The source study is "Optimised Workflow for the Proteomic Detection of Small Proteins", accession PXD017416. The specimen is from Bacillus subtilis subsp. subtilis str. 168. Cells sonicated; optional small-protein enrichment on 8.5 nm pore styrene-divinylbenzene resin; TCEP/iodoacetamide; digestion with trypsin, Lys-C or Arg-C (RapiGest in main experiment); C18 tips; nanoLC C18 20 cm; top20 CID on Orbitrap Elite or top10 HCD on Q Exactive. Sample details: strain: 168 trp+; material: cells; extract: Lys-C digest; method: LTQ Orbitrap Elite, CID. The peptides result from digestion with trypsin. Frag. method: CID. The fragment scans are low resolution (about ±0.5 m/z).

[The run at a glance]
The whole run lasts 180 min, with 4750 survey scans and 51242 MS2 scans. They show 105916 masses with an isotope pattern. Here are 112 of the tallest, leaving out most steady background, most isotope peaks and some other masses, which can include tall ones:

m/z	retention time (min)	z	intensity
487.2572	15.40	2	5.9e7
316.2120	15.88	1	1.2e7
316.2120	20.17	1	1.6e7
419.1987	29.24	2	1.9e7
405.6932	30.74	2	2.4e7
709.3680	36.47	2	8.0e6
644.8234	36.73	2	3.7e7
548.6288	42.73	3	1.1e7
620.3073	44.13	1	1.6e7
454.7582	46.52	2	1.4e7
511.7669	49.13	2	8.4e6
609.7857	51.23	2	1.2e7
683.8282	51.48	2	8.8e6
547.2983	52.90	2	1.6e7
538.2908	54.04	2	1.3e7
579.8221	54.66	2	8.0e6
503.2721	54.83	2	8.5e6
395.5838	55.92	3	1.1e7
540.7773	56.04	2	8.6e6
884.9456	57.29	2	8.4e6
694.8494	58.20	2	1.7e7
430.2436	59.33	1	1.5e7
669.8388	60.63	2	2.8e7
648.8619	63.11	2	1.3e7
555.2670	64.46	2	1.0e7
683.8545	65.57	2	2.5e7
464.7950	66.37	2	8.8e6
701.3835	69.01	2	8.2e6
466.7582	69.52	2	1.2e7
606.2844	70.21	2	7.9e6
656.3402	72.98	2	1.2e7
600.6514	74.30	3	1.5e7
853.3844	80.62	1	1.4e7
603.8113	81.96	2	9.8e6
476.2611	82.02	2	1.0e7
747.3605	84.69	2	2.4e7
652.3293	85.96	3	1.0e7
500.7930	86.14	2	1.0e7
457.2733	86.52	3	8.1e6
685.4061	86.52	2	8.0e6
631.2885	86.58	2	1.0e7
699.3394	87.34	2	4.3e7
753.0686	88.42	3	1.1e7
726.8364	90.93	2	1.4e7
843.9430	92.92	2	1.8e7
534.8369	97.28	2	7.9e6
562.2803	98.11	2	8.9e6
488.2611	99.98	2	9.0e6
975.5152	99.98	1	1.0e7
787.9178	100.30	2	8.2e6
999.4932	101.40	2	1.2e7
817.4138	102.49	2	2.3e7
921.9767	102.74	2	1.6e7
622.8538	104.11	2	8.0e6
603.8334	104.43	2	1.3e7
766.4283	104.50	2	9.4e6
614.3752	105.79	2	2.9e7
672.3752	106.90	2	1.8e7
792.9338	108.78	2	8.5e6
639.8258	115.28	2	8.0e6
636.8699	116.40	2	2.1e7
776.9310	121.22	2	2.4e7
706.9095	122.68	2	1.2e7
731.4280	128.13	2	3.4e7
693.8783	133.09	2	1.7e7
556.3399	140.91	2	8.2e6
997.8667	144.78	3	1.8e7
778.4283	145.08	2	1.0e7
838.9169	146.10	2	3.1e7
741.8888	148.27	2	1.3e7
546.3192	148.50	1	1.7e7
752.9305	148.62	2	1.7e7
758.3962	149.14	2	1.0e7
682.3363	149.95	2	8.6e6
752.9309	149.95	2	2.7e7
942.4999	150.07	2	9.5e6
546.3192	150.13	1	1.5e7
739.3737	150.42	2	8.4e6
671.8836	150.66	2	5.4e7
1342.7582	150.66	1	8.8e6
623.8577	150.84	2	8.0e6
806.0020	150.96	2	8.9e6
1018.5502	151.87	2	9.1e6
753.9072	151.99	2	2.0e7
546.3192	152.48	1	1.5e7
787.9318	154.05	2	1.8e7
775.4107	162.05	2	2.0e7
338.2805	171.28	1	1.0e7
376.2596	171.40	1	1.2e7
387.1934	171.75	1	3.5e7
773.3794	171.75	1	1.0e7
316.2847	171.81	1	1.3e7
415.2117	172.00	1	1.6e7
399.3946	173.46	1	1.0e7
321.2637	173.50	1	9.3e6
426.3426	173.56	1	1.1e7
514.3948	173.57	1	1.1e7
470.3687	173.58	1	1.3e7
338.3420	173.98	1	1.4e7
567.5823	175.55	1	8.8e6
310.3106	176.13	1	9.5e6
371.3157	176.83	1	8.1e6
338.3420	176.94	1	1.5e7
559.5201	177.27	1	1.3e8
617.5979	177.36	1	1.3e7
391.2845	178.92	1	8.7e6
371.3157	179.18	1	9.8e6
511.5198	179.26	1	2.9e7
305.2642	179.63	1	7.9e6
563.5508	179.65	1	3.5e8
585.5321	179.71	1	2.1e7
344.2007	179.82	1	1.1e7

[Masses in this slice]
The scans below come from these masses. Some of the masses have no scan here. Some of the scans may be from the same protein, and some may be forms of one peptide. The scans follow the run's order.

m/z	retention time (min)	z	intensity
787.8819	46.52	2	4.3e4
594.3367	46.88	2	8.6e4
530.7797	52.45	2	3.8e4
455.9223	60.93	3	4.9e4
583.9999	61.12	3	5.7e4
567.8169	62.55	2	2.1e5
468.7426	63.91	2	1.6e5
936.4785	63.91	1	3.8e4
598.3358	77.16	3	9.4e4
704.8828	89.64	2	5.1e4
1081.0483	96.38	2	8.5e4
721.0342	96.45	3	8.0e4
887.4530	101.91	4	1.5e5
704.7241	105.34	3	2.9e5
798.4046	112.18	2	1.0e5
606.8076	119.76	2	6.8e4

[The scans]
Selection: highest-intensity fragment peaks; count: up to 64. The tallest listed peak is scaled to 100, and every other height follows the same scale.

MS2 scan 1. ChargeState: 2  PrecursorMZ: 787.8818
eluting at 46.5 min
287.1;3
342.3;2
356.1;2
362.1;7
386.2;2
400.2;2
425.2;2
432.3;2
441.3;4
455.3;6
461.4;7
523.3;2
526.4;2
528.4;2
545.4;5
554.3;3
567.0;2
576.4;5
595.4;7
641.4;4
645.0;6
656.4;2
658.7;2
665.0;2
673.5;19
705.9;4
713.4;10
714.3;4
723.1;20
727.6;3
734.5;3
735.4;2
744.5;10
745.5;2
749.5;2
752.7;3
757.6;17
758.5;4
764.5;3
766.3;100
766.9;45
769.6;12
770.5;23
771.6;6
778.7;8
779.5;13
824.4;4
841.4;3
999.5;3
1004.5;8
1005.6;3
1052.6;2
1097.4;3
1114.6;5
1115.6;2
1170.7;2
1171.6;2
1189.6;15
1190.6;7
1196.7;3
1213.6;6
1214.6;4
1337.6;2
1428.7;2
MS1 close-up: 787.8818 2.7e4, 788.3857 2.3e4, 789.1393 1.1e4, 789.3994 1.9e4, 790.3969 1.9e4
Putative peptide: [Carbamyl]-SVGVGQYQHDVSQK
Certainty: 80%
Labelled peaks: 723.1 (y13 2+), 673.5 (y12 2+), 1189.6 (y10), 713.4 (y6), 1004.5 (y8), 1190.6 (y10 13C), 461.4 (y4), 595.4 (y10 2+), 362.1 (y3), 1213.6 (b11), 645.0 (y11 2+), 576.4 (y5), 1214.6 (b11 13C), 824.4 (y7-NH3), 714.3 (y6 13C), 734.5 (b7), 554.3 (b6-NH3), 999.5 (b9), 287.1 (b3), 1005.6 (y8 13C), 1196.7 (b11-NH3), 841.4 (y7), 386.2 (b4), 1171.6 (y10-H2O), 1428.7 (b13), 567.0 (y9 2+), 425.2 (b5-H2O)

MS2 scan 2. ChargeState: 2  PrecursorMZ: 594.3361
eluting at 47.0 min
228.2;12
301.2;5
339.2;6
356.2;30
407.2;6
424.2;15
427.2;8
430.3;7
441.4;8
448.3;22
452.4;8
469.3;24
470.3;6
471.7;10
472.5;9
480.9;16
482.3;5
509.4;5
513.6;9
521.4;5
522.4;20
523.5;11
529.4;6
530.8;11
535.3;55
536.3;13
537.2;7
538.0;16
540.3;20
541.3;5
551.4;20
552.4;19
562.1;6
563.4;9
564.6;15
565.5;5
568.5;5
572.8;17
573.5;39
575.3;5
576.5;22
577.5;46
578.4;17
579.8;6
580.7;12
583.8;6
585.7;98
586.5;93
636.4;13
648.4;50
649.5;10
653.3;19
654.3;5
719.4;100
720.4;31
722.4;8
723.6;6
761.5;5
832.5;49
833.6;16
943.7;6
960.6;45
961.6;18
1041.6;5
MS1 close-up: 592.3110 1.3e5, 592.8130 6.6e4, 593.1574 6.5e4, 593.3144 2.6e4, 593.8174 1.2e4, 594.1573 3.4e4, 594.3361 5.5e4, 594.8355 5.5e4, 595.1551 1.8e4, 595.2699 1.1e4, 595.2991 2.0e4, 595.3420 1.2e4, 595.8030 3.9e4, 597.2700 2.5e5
Putative peptide: INQLALSETAK
Certainty: 99%
Labelled peaks: 719.4 (y7), 585.7 (prec-H2O 2+), 535.3 (y5), 648.4 (y6), 832.5 (y8), 960.6 (y9), 720.4 (y7 13C), 356.2 (b3), 469.3 (b4), 448.3 (y4), 522.4 (b5-H2O), 540.3 (b5), 653.3 (b6), 961.6 (y9 13C), 833.6 (y8 13C), 538.0 (y10 2+), 480.9 (y9 2+), 536.3 (y5 13C), 636.4 (b6-NH3), 228.2 (b2), 649.5 (y6 13C), 452.4 (b4-NH3), 441.4 (a4), 722.4 (b7-H2O), 430.3 (y4-H2O), 339.2 (b3-NH3), 470.3 (b4 13C), 541.3 (b5 13C), 301.2 (y3-H2O), 654.3 (b6 13C), 1041.6 (b10)

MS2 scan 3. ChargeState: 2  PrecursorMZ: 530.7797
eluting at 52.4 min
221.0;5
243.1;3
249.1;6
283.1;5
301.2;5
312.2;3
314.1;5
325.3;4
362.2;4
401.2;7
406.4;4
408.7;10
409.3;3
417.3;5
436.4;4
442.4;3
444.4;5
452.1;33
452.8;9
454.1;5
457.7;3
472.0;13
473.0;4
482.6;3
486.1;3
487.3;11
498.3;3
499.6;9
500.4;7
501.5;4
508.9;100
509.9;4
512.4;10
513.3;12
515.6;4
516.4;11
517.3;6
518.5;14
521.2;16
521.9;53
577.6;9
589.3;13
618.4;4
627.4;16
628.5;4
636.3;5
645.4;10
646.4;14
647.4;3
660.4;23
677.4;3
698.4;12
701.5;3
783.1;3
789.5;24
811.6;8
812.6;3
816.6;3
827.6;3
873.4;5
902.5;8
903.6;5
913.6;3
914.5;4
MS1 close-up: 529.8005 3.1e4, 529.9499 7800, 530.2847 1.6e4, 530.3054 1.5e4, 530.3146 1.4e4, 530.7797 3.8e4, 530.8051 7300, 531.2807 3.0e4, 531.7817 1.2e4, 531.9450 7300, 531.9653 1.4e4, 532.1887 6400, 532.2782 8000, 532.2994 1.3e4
Putative peptide: TGLEAAEELK
Certainty: 99%
Labelled peaks: 521.9 (prec-H2O 2+), 452.1 (y8 2+), 789.5 (y7), 660.4 (y6), 589.3 (y5), 902.5 (y8), 401.2 (b4), 903.6 (y8 13C), 454.1 (b5-H2O), 914.5 (b9)

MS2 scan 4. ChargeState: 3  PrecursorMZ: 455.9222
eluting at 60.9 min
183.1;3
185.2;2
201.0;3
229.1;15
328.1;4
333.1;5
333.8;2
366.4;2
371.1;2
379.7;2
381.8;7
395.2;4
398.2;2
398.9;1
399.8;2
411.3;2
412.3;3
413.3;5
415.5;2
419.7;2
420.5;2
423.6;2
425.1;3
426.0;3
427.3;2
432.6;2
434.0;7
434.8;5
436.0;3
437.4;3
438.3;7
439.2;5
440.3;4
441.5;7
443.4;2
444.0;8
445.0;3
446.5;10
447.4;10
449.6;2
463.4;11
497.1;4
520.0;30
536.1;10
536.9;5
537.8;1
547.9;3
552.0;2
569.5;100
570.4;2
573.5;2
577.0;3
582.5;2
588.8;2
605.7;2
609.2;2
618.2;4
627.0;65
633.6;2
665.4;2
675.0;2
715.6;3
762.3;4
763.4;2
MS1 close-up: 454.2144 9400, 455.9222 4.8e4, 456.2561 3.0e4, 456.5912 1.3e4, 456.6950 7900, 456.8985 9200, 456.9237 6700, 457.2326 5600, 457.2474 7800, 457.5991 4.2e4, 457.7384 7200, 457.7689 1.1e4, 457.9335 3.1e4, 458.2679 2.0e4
Putative peptide: IDVIYPHAPVNK
Certainty: 99%
Labelled peaks: 569.5 (y10 2+), 627.0 (y11 2+), 520.0 (y9 2+), 229.1 (b2), 463.4 (y8 2+), 381.8 (y7 2+), 333.1 (y6 2+), 328.1 (b3), 762.3 (y7), 201.0 (a2), 665.4 (y6), 763.4 (y7 13C)

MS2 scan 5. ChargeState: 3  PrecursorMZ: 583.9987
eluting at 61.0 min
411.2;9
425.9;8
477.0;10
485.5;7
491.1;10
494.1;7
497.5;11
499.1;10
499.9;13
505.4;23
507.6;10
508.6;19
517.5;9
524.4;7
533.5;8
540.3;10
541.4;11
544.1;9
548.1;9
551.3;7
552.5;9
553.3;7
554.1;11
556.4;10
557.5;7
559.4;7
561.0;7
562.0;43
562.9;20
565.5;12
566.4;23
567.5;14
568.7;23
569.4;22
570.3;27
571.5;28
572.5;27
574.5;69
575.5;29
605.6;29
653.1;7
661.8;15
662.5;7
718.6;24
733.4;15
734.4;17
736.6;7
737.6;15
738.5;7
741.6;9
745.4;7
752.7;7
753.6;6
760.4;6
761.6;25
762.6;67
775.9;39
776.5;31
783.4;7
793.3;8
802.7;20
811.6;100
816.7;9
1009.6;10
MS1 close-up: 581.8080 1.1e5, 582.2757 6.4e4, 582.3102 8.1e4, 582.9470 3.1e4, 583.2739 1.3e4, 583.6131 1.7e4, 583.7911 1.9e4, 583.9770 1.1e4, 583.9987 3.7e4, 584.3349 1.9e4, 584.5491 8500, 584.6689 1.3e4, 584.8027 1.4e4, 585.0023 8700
Putative peptide: KADLISIGGGTYARSLK
Certainty: 99%
Labelled peaks: 811.6 (y16 2+), 574.5 (y5), 562.0 (y11 2+), 775.9 (y15 2+), 605.6 (y12 2+), 575.5 (y5 13C), 718.6 (y14 2+), 505.4 (y10 2+), 802.7 (b16 2+ or y16-H2O 2+), 661.8 (y13 2+), 737.6 (y6), 541.4 (b5), 507.6 (b11 2+), 556.4 (y5-H2O), 477.0 (y9 2+), 1009.6 (y10), 741.6 (b7), 524.4 (b5-NH3), 738.5 (y6 13C)

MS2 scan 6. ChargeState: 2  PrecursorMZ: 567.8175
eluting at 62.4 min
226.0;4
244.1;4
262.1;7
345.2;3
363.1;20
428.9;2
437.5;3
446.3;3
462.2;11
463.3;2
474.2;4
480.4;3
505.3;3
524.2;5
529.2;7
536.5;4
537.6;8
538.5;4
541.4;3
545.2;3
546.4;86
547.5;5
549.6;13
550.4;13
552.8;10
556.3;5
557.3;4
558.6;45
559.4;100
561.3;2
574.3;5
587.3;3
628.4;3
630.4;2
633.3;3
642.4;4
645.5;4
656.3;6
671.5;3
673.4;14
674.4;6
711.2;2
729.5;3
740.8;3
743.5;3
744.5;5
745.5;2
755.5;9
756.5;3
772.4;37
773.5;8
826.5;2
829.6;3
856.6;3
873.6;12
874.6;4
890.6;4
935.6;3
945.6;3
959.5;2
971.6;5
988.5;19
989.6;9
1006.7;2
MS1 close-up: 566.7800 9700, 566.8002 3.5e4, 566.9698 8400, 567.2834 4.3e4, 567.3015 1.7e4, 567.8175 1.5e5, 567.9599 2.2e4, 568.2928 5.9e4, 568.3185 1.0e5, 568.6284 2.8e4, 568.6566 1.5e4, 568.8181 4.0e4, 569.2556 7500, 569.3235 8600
Putative peptide: [Carbamyl]-RFVQVVTDK
Certainty: 85%
Labelled peaks: 558.6 (prec-H2O 2+), 772.4 (b6), 363.1 (y3), 988.5 (b8), 673.4 (b5), 873.6 (b7), 462.2 (y4), 755.5 (b6-NH3), 989.6 (b8 13C), 773.5 (b6 13C), 262.1 (y2), 674.4 (b5 13C), 656.3 (b5-NH3), 574.3 (b4), 971.6 (b8-NH3), 556.3 (b4-H2O), 874.6 (b7 13C), 244.1 (y2-H2O), 756.5 (b6-NH3 13C), 446.3 (b3), 463.3 (y4 13C), 561.3 (y5)

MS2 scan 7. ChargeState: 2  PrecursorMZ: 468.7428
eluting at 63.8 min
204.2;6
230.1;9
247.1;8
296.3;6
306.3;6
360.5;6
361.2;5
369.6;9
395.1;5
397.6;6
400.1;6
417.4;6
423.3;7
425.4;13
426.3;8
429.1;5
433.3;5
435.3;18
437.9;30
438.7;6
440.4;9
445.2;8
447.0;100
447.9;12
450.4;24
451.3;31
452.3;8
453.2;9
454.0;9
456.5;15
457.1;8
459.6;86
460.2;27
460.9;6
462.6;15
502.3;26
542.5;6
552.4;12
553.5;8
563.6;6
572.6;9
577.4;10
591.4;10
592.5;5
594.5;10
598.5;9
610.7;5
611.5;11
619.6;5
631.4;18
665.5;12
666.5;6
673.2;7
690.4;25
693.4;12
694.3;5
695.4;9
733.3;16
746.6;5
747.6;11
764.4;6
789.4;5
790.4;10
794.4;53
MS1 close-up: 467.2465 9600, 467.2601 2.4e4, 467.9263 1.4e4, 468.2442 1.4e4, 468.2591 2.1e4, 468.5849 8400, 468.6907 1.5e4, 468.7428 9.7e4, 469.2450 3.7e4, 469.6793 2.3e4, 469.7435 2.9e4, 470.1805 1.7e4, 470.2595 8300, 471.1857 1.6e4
Putative peptide: [Carbamyl]-VYEGQLGK
Certainty: 90%
Labelled peaks: 459.6 (prec-H2O 2+), 794.4 (y7), 502.3 (y5), 435.3 (b3), 631.4 (y6), 733.3 (b6), 790.4 (b7), 445.2 (y4), 204.2 (y2), 306.3 (b2)

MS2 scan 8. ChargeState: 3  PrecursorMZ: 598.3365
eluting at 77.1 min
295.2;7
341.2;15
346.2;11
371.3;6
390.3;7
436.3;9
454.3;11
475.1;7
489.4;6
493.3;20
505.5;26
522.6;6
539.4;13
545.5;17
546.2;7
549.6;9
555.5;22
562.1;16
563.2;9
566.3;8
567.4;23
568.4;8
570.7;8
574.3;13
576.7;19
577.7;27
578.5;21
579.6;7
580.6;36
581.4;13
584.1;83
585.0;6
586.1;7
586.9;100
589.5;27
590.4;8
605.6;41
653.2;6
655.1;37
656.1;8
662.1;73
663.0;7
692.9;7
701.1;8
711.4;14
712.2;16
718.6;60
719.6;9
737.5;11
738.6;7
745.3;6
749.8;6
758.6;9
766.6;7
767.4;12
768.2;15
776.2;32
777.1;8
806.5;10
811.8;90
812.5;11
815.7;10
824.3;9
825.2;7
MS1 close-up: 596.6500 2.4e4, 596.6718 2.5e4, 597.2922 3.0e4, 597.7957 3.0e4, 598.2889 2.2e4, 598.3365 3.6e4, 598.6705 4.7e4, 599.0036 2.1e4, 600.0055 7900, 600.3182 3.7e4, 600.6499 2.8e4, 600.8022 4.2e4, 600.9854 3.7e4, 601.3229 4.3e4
Against scan 5, this peptide measures about 43.01 Da heavier. Shared peaks include scan 5's y6, y10 2+, y11 2+, y12 2+, y13 2+, y14 2+, y15 2+ and y16 2+. Shifted by that mass: scan 5's b5 to 584.1.
Putative peptide: K[Carbamyl]ADLISIGGGTYARSLK
Certainty: 60%
Runners-up: [Carbamyl]-KADLISIGGGTYARSLK [25%]
Labelled peaks for the leading candidate: 811.8 (y16 2+), 584.1 (b5), 662.1 (y13 2+), 718.6 (y14 2+), 605.6 (y12 2+), 776.2 (y15 2+), 505.5 (y10 2+), 562.1 (y11 2+), 341.2 (b3-NH3), 574.3 (y5), 737.5 (y6), 454.3 (b4-NH3), 758.6 (b15-H2O 2+), 566.3 (b5-H2O), 738.6 (y6 13C), 585.0 (b5 13C)

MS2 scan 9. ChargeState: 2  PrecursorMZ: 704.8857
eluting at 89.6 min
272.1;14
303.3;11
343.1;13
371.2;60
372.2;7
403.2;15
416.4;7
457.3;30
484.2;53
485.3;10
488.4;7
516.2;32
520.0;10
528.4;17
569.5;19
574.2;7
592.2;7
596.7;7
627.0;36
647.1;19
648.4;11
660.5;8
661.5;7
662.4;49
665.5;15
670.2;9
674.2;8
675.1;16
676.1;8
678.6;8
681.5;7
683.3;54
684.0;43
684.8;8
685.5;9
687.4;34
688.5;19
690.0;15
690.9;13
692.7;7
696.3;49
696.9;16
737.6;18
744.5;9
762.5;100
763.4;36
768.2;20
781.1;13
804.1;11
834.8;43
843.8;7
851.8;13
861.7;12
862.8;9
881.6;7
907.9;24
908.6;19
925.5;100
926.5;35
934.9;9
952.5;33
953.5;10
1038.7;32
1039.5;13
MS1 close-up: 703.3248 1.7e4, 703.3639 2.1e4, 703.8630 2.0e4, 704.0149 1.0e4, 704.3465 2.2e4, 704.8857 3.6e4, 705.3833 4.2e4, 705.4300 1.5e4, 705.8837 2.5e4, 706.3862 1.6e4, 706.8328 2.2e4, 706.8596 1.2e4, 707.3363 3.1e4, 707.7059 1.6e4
Against scan 4, this peptide measures about 43.01 Da heavier. The peaks in common include that scan's y6, y7, y9 2+, y10 2+ and y11 2+. Moved by the same mass: scan 4's b2 to 272.1, b3 to 371.2.
Putative peptide: [Carbamyl]-IDVIYPHAPVNK
Certainty: 85%
Labelled peaks: 762.5 (y7), 925.5 (y8), 371.2 (b3), 484.2 (b4), 696.3 (prec-H2O 2+), 627.0 (y11 2+), 763.4 (y7 13C), 926.5 (y8 13C), 952.5 (b8), 1038.7 (y9), 457.3 (y4), 569.5 (y10 2+), 528.4 (y5), 665.5 (y6), 272.1 (b2), 1039.5 (y9 13C), 343.1 (a3 or y3-NH3), 648.4 (y6-NH3), 520.0 (y9 2+), 485.3 (b4 13C), 953.5 (b8 13C), 744.5 (b6), 881.6 (b7), 372.2 (b3 13C)

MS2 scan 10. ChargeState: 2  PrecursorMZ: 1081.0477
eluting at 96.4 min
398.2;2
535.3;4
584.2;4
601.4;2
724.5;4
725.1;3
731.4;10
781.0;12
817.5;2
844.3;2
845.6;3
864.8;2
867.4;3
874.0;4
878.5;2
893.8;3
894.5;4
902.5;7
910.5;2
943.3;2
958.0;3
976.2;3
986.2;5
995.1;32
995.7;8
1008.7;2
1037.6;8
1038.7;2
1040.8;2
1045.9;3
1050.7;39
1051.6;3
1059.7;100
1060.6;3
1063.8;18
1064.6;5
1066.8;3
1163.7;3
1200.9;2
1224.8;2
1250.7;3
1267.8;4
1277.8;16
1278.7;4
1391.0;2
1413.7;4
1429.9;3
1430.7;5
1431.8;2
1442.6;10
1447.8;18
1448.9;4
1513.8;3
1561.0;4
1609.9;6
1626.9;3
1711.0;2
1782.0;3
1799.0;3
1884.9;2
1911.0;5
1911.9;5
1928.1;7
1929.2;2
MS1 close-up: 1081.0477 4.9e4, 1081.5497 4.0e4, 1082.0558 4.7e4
Putative peptide: [Carbamyl]-EGQGGELGINIRYPVTAESK
Certainty: 85%
Labelled peaks: 1050.7 (y9), 995.1 (y19 2+), 1447.8 (y13), 1277.8 (y11), 781.0 (y14 2+), 731.4 (y7), 902.5 (y17 2+), 1928.1 (b18), 1609.9 (b15-NH3), 1911.0 (b18-NH3), 1430.7 (b13), 1911.9 (b18-NH3 13C), 1413.7 (b13-NH3), 1278.7 (y11 13C), 874.0 (y16 2+), 1561.0 (y14), 584.2 (b6-NH3), 1267.8 (b12), 535.3 (y5), 1448.9 (y13 13C), 724.5 (y13 2+), 894.5 (y8), 1429.9 (y13-H2O), 1250.7 (b12-NH3), 1782.0 (b17-NH3), 1163.7 (y10), 1799.0 (b17), 1626.9 (b15), 1051.6 (y9 13C), 845.6 (y15 2+), 867.4 (b9-NH3), 1391.0 (y12), 398.2 (b4-NH3), 1431.8 (b13 13C), 1929.2 (b18 13C), 1711.0 (b16-NH3)

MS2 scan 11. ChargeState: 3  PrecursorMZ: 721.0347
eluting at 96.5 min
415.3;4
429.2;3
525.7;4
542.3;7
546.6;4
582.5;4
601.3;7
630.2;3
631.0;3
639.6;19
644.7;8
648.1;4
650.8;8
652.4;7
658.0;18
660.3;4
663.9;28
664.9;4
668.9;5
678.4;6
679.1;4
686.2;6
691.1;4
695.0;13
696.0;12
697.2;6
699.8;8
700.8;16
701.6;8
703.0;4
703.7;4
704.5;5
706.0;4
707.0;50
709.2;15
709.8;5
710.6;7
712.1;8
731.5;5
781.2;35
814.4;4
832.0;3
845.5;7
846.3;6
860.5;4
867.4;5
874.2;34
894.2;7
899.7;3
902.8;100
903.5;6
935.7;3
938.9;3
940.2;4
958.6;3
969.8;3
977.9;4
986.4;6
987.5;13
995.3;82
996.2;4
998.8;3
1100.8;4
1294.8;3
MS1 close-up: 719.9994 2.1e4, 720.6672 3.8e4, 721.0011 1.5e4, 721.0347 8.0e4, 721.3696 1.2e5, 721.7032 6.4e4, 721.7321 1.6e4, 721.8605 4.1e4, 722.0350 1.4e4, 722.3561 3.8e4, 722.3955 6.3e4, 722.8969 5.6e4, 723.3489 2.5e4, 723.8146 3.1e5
The same neutral mass as scan 10, at another charge and at about the same time. Recurring here: that scan's y7, y14 2+, y15 2+, y16 2+, y17 2+ and y19 2+.
Putative peptide: [Carbamyl]-EGQGGELGINIRYPVTAESK
Certainty: 85%
Labelled peaks: 902.8 (y17 2+), 995.3 (y19 2+), 707.0 (b13-H2O 2+), 781.2 (y14 2+), 874.2 (y16 2+), 663.9 (y19 3+), 639.6 (y11 2+), 658.0 (y19-H2O 3+ or y19-NH3 3+), 845.5 (y15 2+), 601.3 (b6), 731.5 (y7), 867.4 (b9-NH3), 582.5 (y10 2+), 415.3 (b4)

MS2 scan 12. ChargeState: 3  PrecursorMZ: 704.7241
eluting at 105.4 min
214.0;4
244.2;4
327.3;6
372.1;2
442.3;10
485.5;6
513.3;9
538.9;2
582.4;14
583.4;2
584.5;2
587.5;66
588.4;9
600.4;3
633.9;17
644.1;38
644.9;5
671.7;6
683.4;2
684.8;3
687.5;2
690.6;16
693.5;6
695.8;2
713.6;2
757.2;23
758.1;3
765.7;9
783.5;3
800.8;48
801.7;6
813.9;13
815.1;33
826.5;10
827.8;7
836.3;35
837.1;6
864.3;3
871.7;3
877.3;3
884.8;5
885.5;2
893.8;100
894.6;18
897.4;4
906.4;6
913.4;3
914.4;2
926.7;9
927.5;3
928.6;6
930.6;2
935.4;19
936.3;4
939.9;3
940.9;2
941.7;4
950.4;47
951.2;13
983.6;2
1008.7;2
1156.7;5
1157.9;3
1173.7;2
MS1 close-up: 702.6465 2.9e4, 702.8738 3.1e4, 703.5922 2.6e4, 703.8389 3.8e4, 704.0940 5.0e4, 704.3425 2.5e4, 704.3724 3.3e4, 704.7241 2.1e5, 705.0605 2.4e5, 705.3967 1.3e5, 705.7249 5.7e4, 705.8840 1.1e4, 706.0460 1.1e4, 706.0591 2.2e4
Putative peptide: [Carbamyl]-GIIDASLLIPHRPNQAEPK
Certainty: 85%
Labelled peaks: 893.8 (y16 2+), 587.5 (y10 2+ or b11 2+), 800.8 (y14 2+), 950.4 (y17 2+), 644.1 (y11 2+), 836.3 (y15 2+), 757.2 (y13 2+), 935.4 (b17 2+), 633.9 (y17 3+), 582.4 (b6-H2O), 826.5 (b8), 442.3 (b4), 513.3 (b5), 327.3 (b3), 214.0 (b2), 244.2 (y2), 600.4 (b6), 783.5 (y7), 713.6 (b7), 983.6 (b18 2+), 538.9 (y9 2+), 583.4 (b6-H2O 13C)

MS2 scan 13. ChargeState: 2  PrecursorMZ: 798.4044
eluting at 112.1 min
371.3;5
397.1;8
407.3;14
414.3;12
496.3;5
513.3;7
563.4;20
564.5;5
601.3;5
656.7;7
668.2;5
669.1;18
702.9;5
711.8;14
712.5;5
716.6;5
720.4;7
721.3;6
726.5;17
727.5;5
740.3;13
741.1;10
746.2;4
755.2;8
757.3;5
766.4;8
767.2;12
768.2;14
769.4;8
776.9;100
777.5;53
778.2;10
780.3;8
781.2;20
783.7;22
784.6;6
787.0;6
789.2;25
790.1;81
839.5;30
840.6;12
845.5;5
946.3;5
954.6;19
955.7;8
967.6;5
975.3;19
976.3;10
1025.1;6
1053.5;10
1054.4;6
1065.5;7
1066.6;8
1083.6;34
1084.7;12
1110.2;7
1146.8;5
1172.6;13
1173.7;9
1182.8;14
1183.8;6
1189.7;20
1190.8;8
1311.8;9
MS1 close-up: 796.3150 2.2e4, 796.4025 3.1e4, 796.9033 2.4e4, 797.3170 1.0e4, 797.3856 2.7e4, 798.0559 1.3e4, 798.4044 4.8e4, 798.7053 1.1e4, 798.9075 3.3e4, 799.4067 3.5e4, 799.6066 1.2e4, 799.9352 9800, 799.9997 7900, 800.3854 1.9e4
Putative peptide: [Carbamyl]-LQEVEDLYRPYK
Certainty: 85%
Labelled peaks: 1083.6 (y8), 839.5 (y6), 1189.7 (b9), 563.4 (y4), 954.6 (y7), 726.5 (y5), 407.3 (y3), 1182.8 (y9), 1172.6 (b9-NH3), 740.3 (b6-NH3), 1084.7 (y8 13C), 414.3 (b3), 840.6 (y6 13C), 1311.8 (y10), 1173.7 (b9-NH3 13C), 397.1 (b3-NH3), 1066.6 (y8-NH3), 1190.8 (b9 13C), 955.7 (y7 13C), 513.3 (b4), 720.4 (y11 2+), 1183.8 (y9 13C), 727.5 (y5 13C), 757.3 (b6), 564.5 (y4 13C), 496.3 (b4-NH3)

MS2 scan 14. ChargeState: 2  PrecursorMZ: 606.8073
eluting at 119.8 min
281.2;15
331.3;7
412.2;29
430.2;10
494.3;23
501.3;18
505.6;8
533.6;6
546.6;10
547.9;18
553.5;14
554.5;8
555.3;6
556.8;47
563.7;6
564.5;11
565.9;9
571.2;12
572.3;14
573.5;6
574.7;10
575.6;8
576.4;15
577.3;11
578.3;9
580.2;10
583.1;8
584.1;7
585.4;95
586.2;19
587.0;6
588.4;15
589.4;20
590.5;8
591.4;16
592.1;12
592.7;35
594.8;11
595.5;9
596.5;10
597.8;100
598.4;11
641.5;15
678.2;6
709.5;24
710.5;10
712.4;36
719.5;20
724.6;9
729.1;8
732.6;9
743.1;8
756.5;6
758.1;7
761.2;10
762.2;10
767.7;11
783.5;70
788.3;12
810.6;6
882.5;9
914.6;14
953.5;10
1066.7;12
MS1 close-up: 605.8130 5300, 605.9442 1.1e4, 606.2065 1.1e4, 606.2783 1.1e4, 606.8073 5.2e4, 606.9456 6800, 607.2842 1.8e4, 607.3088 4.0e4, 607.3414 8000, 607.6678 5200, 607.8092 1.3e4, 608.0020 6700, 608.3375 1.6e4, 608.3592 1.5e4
Putative peptide: [Carbamyl]-GPTMAAFYALK
Certainty: 85%
Labelled peaks: 597.8 (prec-H2O 2+), 783.5 (y7), 556.8 (y10 2+), 712.4 (y6), 412.2 (b4-H2O), 494.3 (y4), 719.5 (b7), 501.3 (b5), 641.5 (y5), 281.2 (b3-H2O), 572.3 (b6), 914.6 (y8), 1066.7 (b10), 430.2 (b4), 953.5 (b9), 882.5 (b8), 331.3 (y3)

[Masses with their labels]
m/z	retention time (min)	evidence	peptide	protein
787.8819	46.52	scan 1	[Carbamyl]-SVGVGQYQHDVSQK (uncertain)	ydcI, if the peptide is right
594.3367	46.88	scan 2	INQLALSETAK	ydcI
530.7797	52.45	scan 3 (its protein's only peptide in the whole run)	TGLEAAEELK	desR (rests on one peptide)
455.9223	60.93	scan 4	IDVIYPHAPVNK	ydcI
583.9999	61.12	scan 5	KADLISIGGGTYARSLK	ytjP
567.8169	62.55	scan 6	[Carbamyl]-RFVQVVTDK	ytjP
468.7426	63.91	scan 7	[Carbamyl]-VYEGQLGK	ytjP
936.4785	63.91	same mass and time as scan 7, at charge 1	[Carbamyl]-VYEGQLGK	ytjP
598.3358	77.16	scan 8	K[Carbamyl]ADLISIGGGTYARSLK (site uncertain)	ytjP
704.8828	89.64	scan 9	[Carbamyl]-IDVIYPHAPVNK	ydcI
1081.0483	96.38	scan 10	[Carbamyl]-EGQGGELGINIRYPVTAESK	ytjP
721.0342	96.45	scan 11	[Carbamyl]-EGQGGELGINIRYPVTAESK	ytjP
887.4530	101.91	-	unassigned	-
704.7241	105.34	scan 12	[Carbamyl]-GIIDASLLIPHRPNQAEPK	ytjP
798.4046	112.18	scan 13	[Carbamyl]-LQEVEDLYRPYK	ydcI
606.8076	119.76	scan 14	[Carbamyl]-GPTMAAFYALK	ytjP

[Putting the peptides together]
- Scans 2, 4, 9 and 13: 3 peptides of Uncharacterized protein YdcI (ydcI, O31489). These scans cover residues 98-109, 348-359 and 594-604 of its 719 residues. Scan 1 may belong here too.
- Scans 5, 6, 7, 8, 10, 11, 12 and 14: 6 peptides of Putative dipeptidase YtjP (ytjP, O34944). These scans cover residues 119-129, 185-203, 297-305, 338-357 and 395-419 of its 463 residues.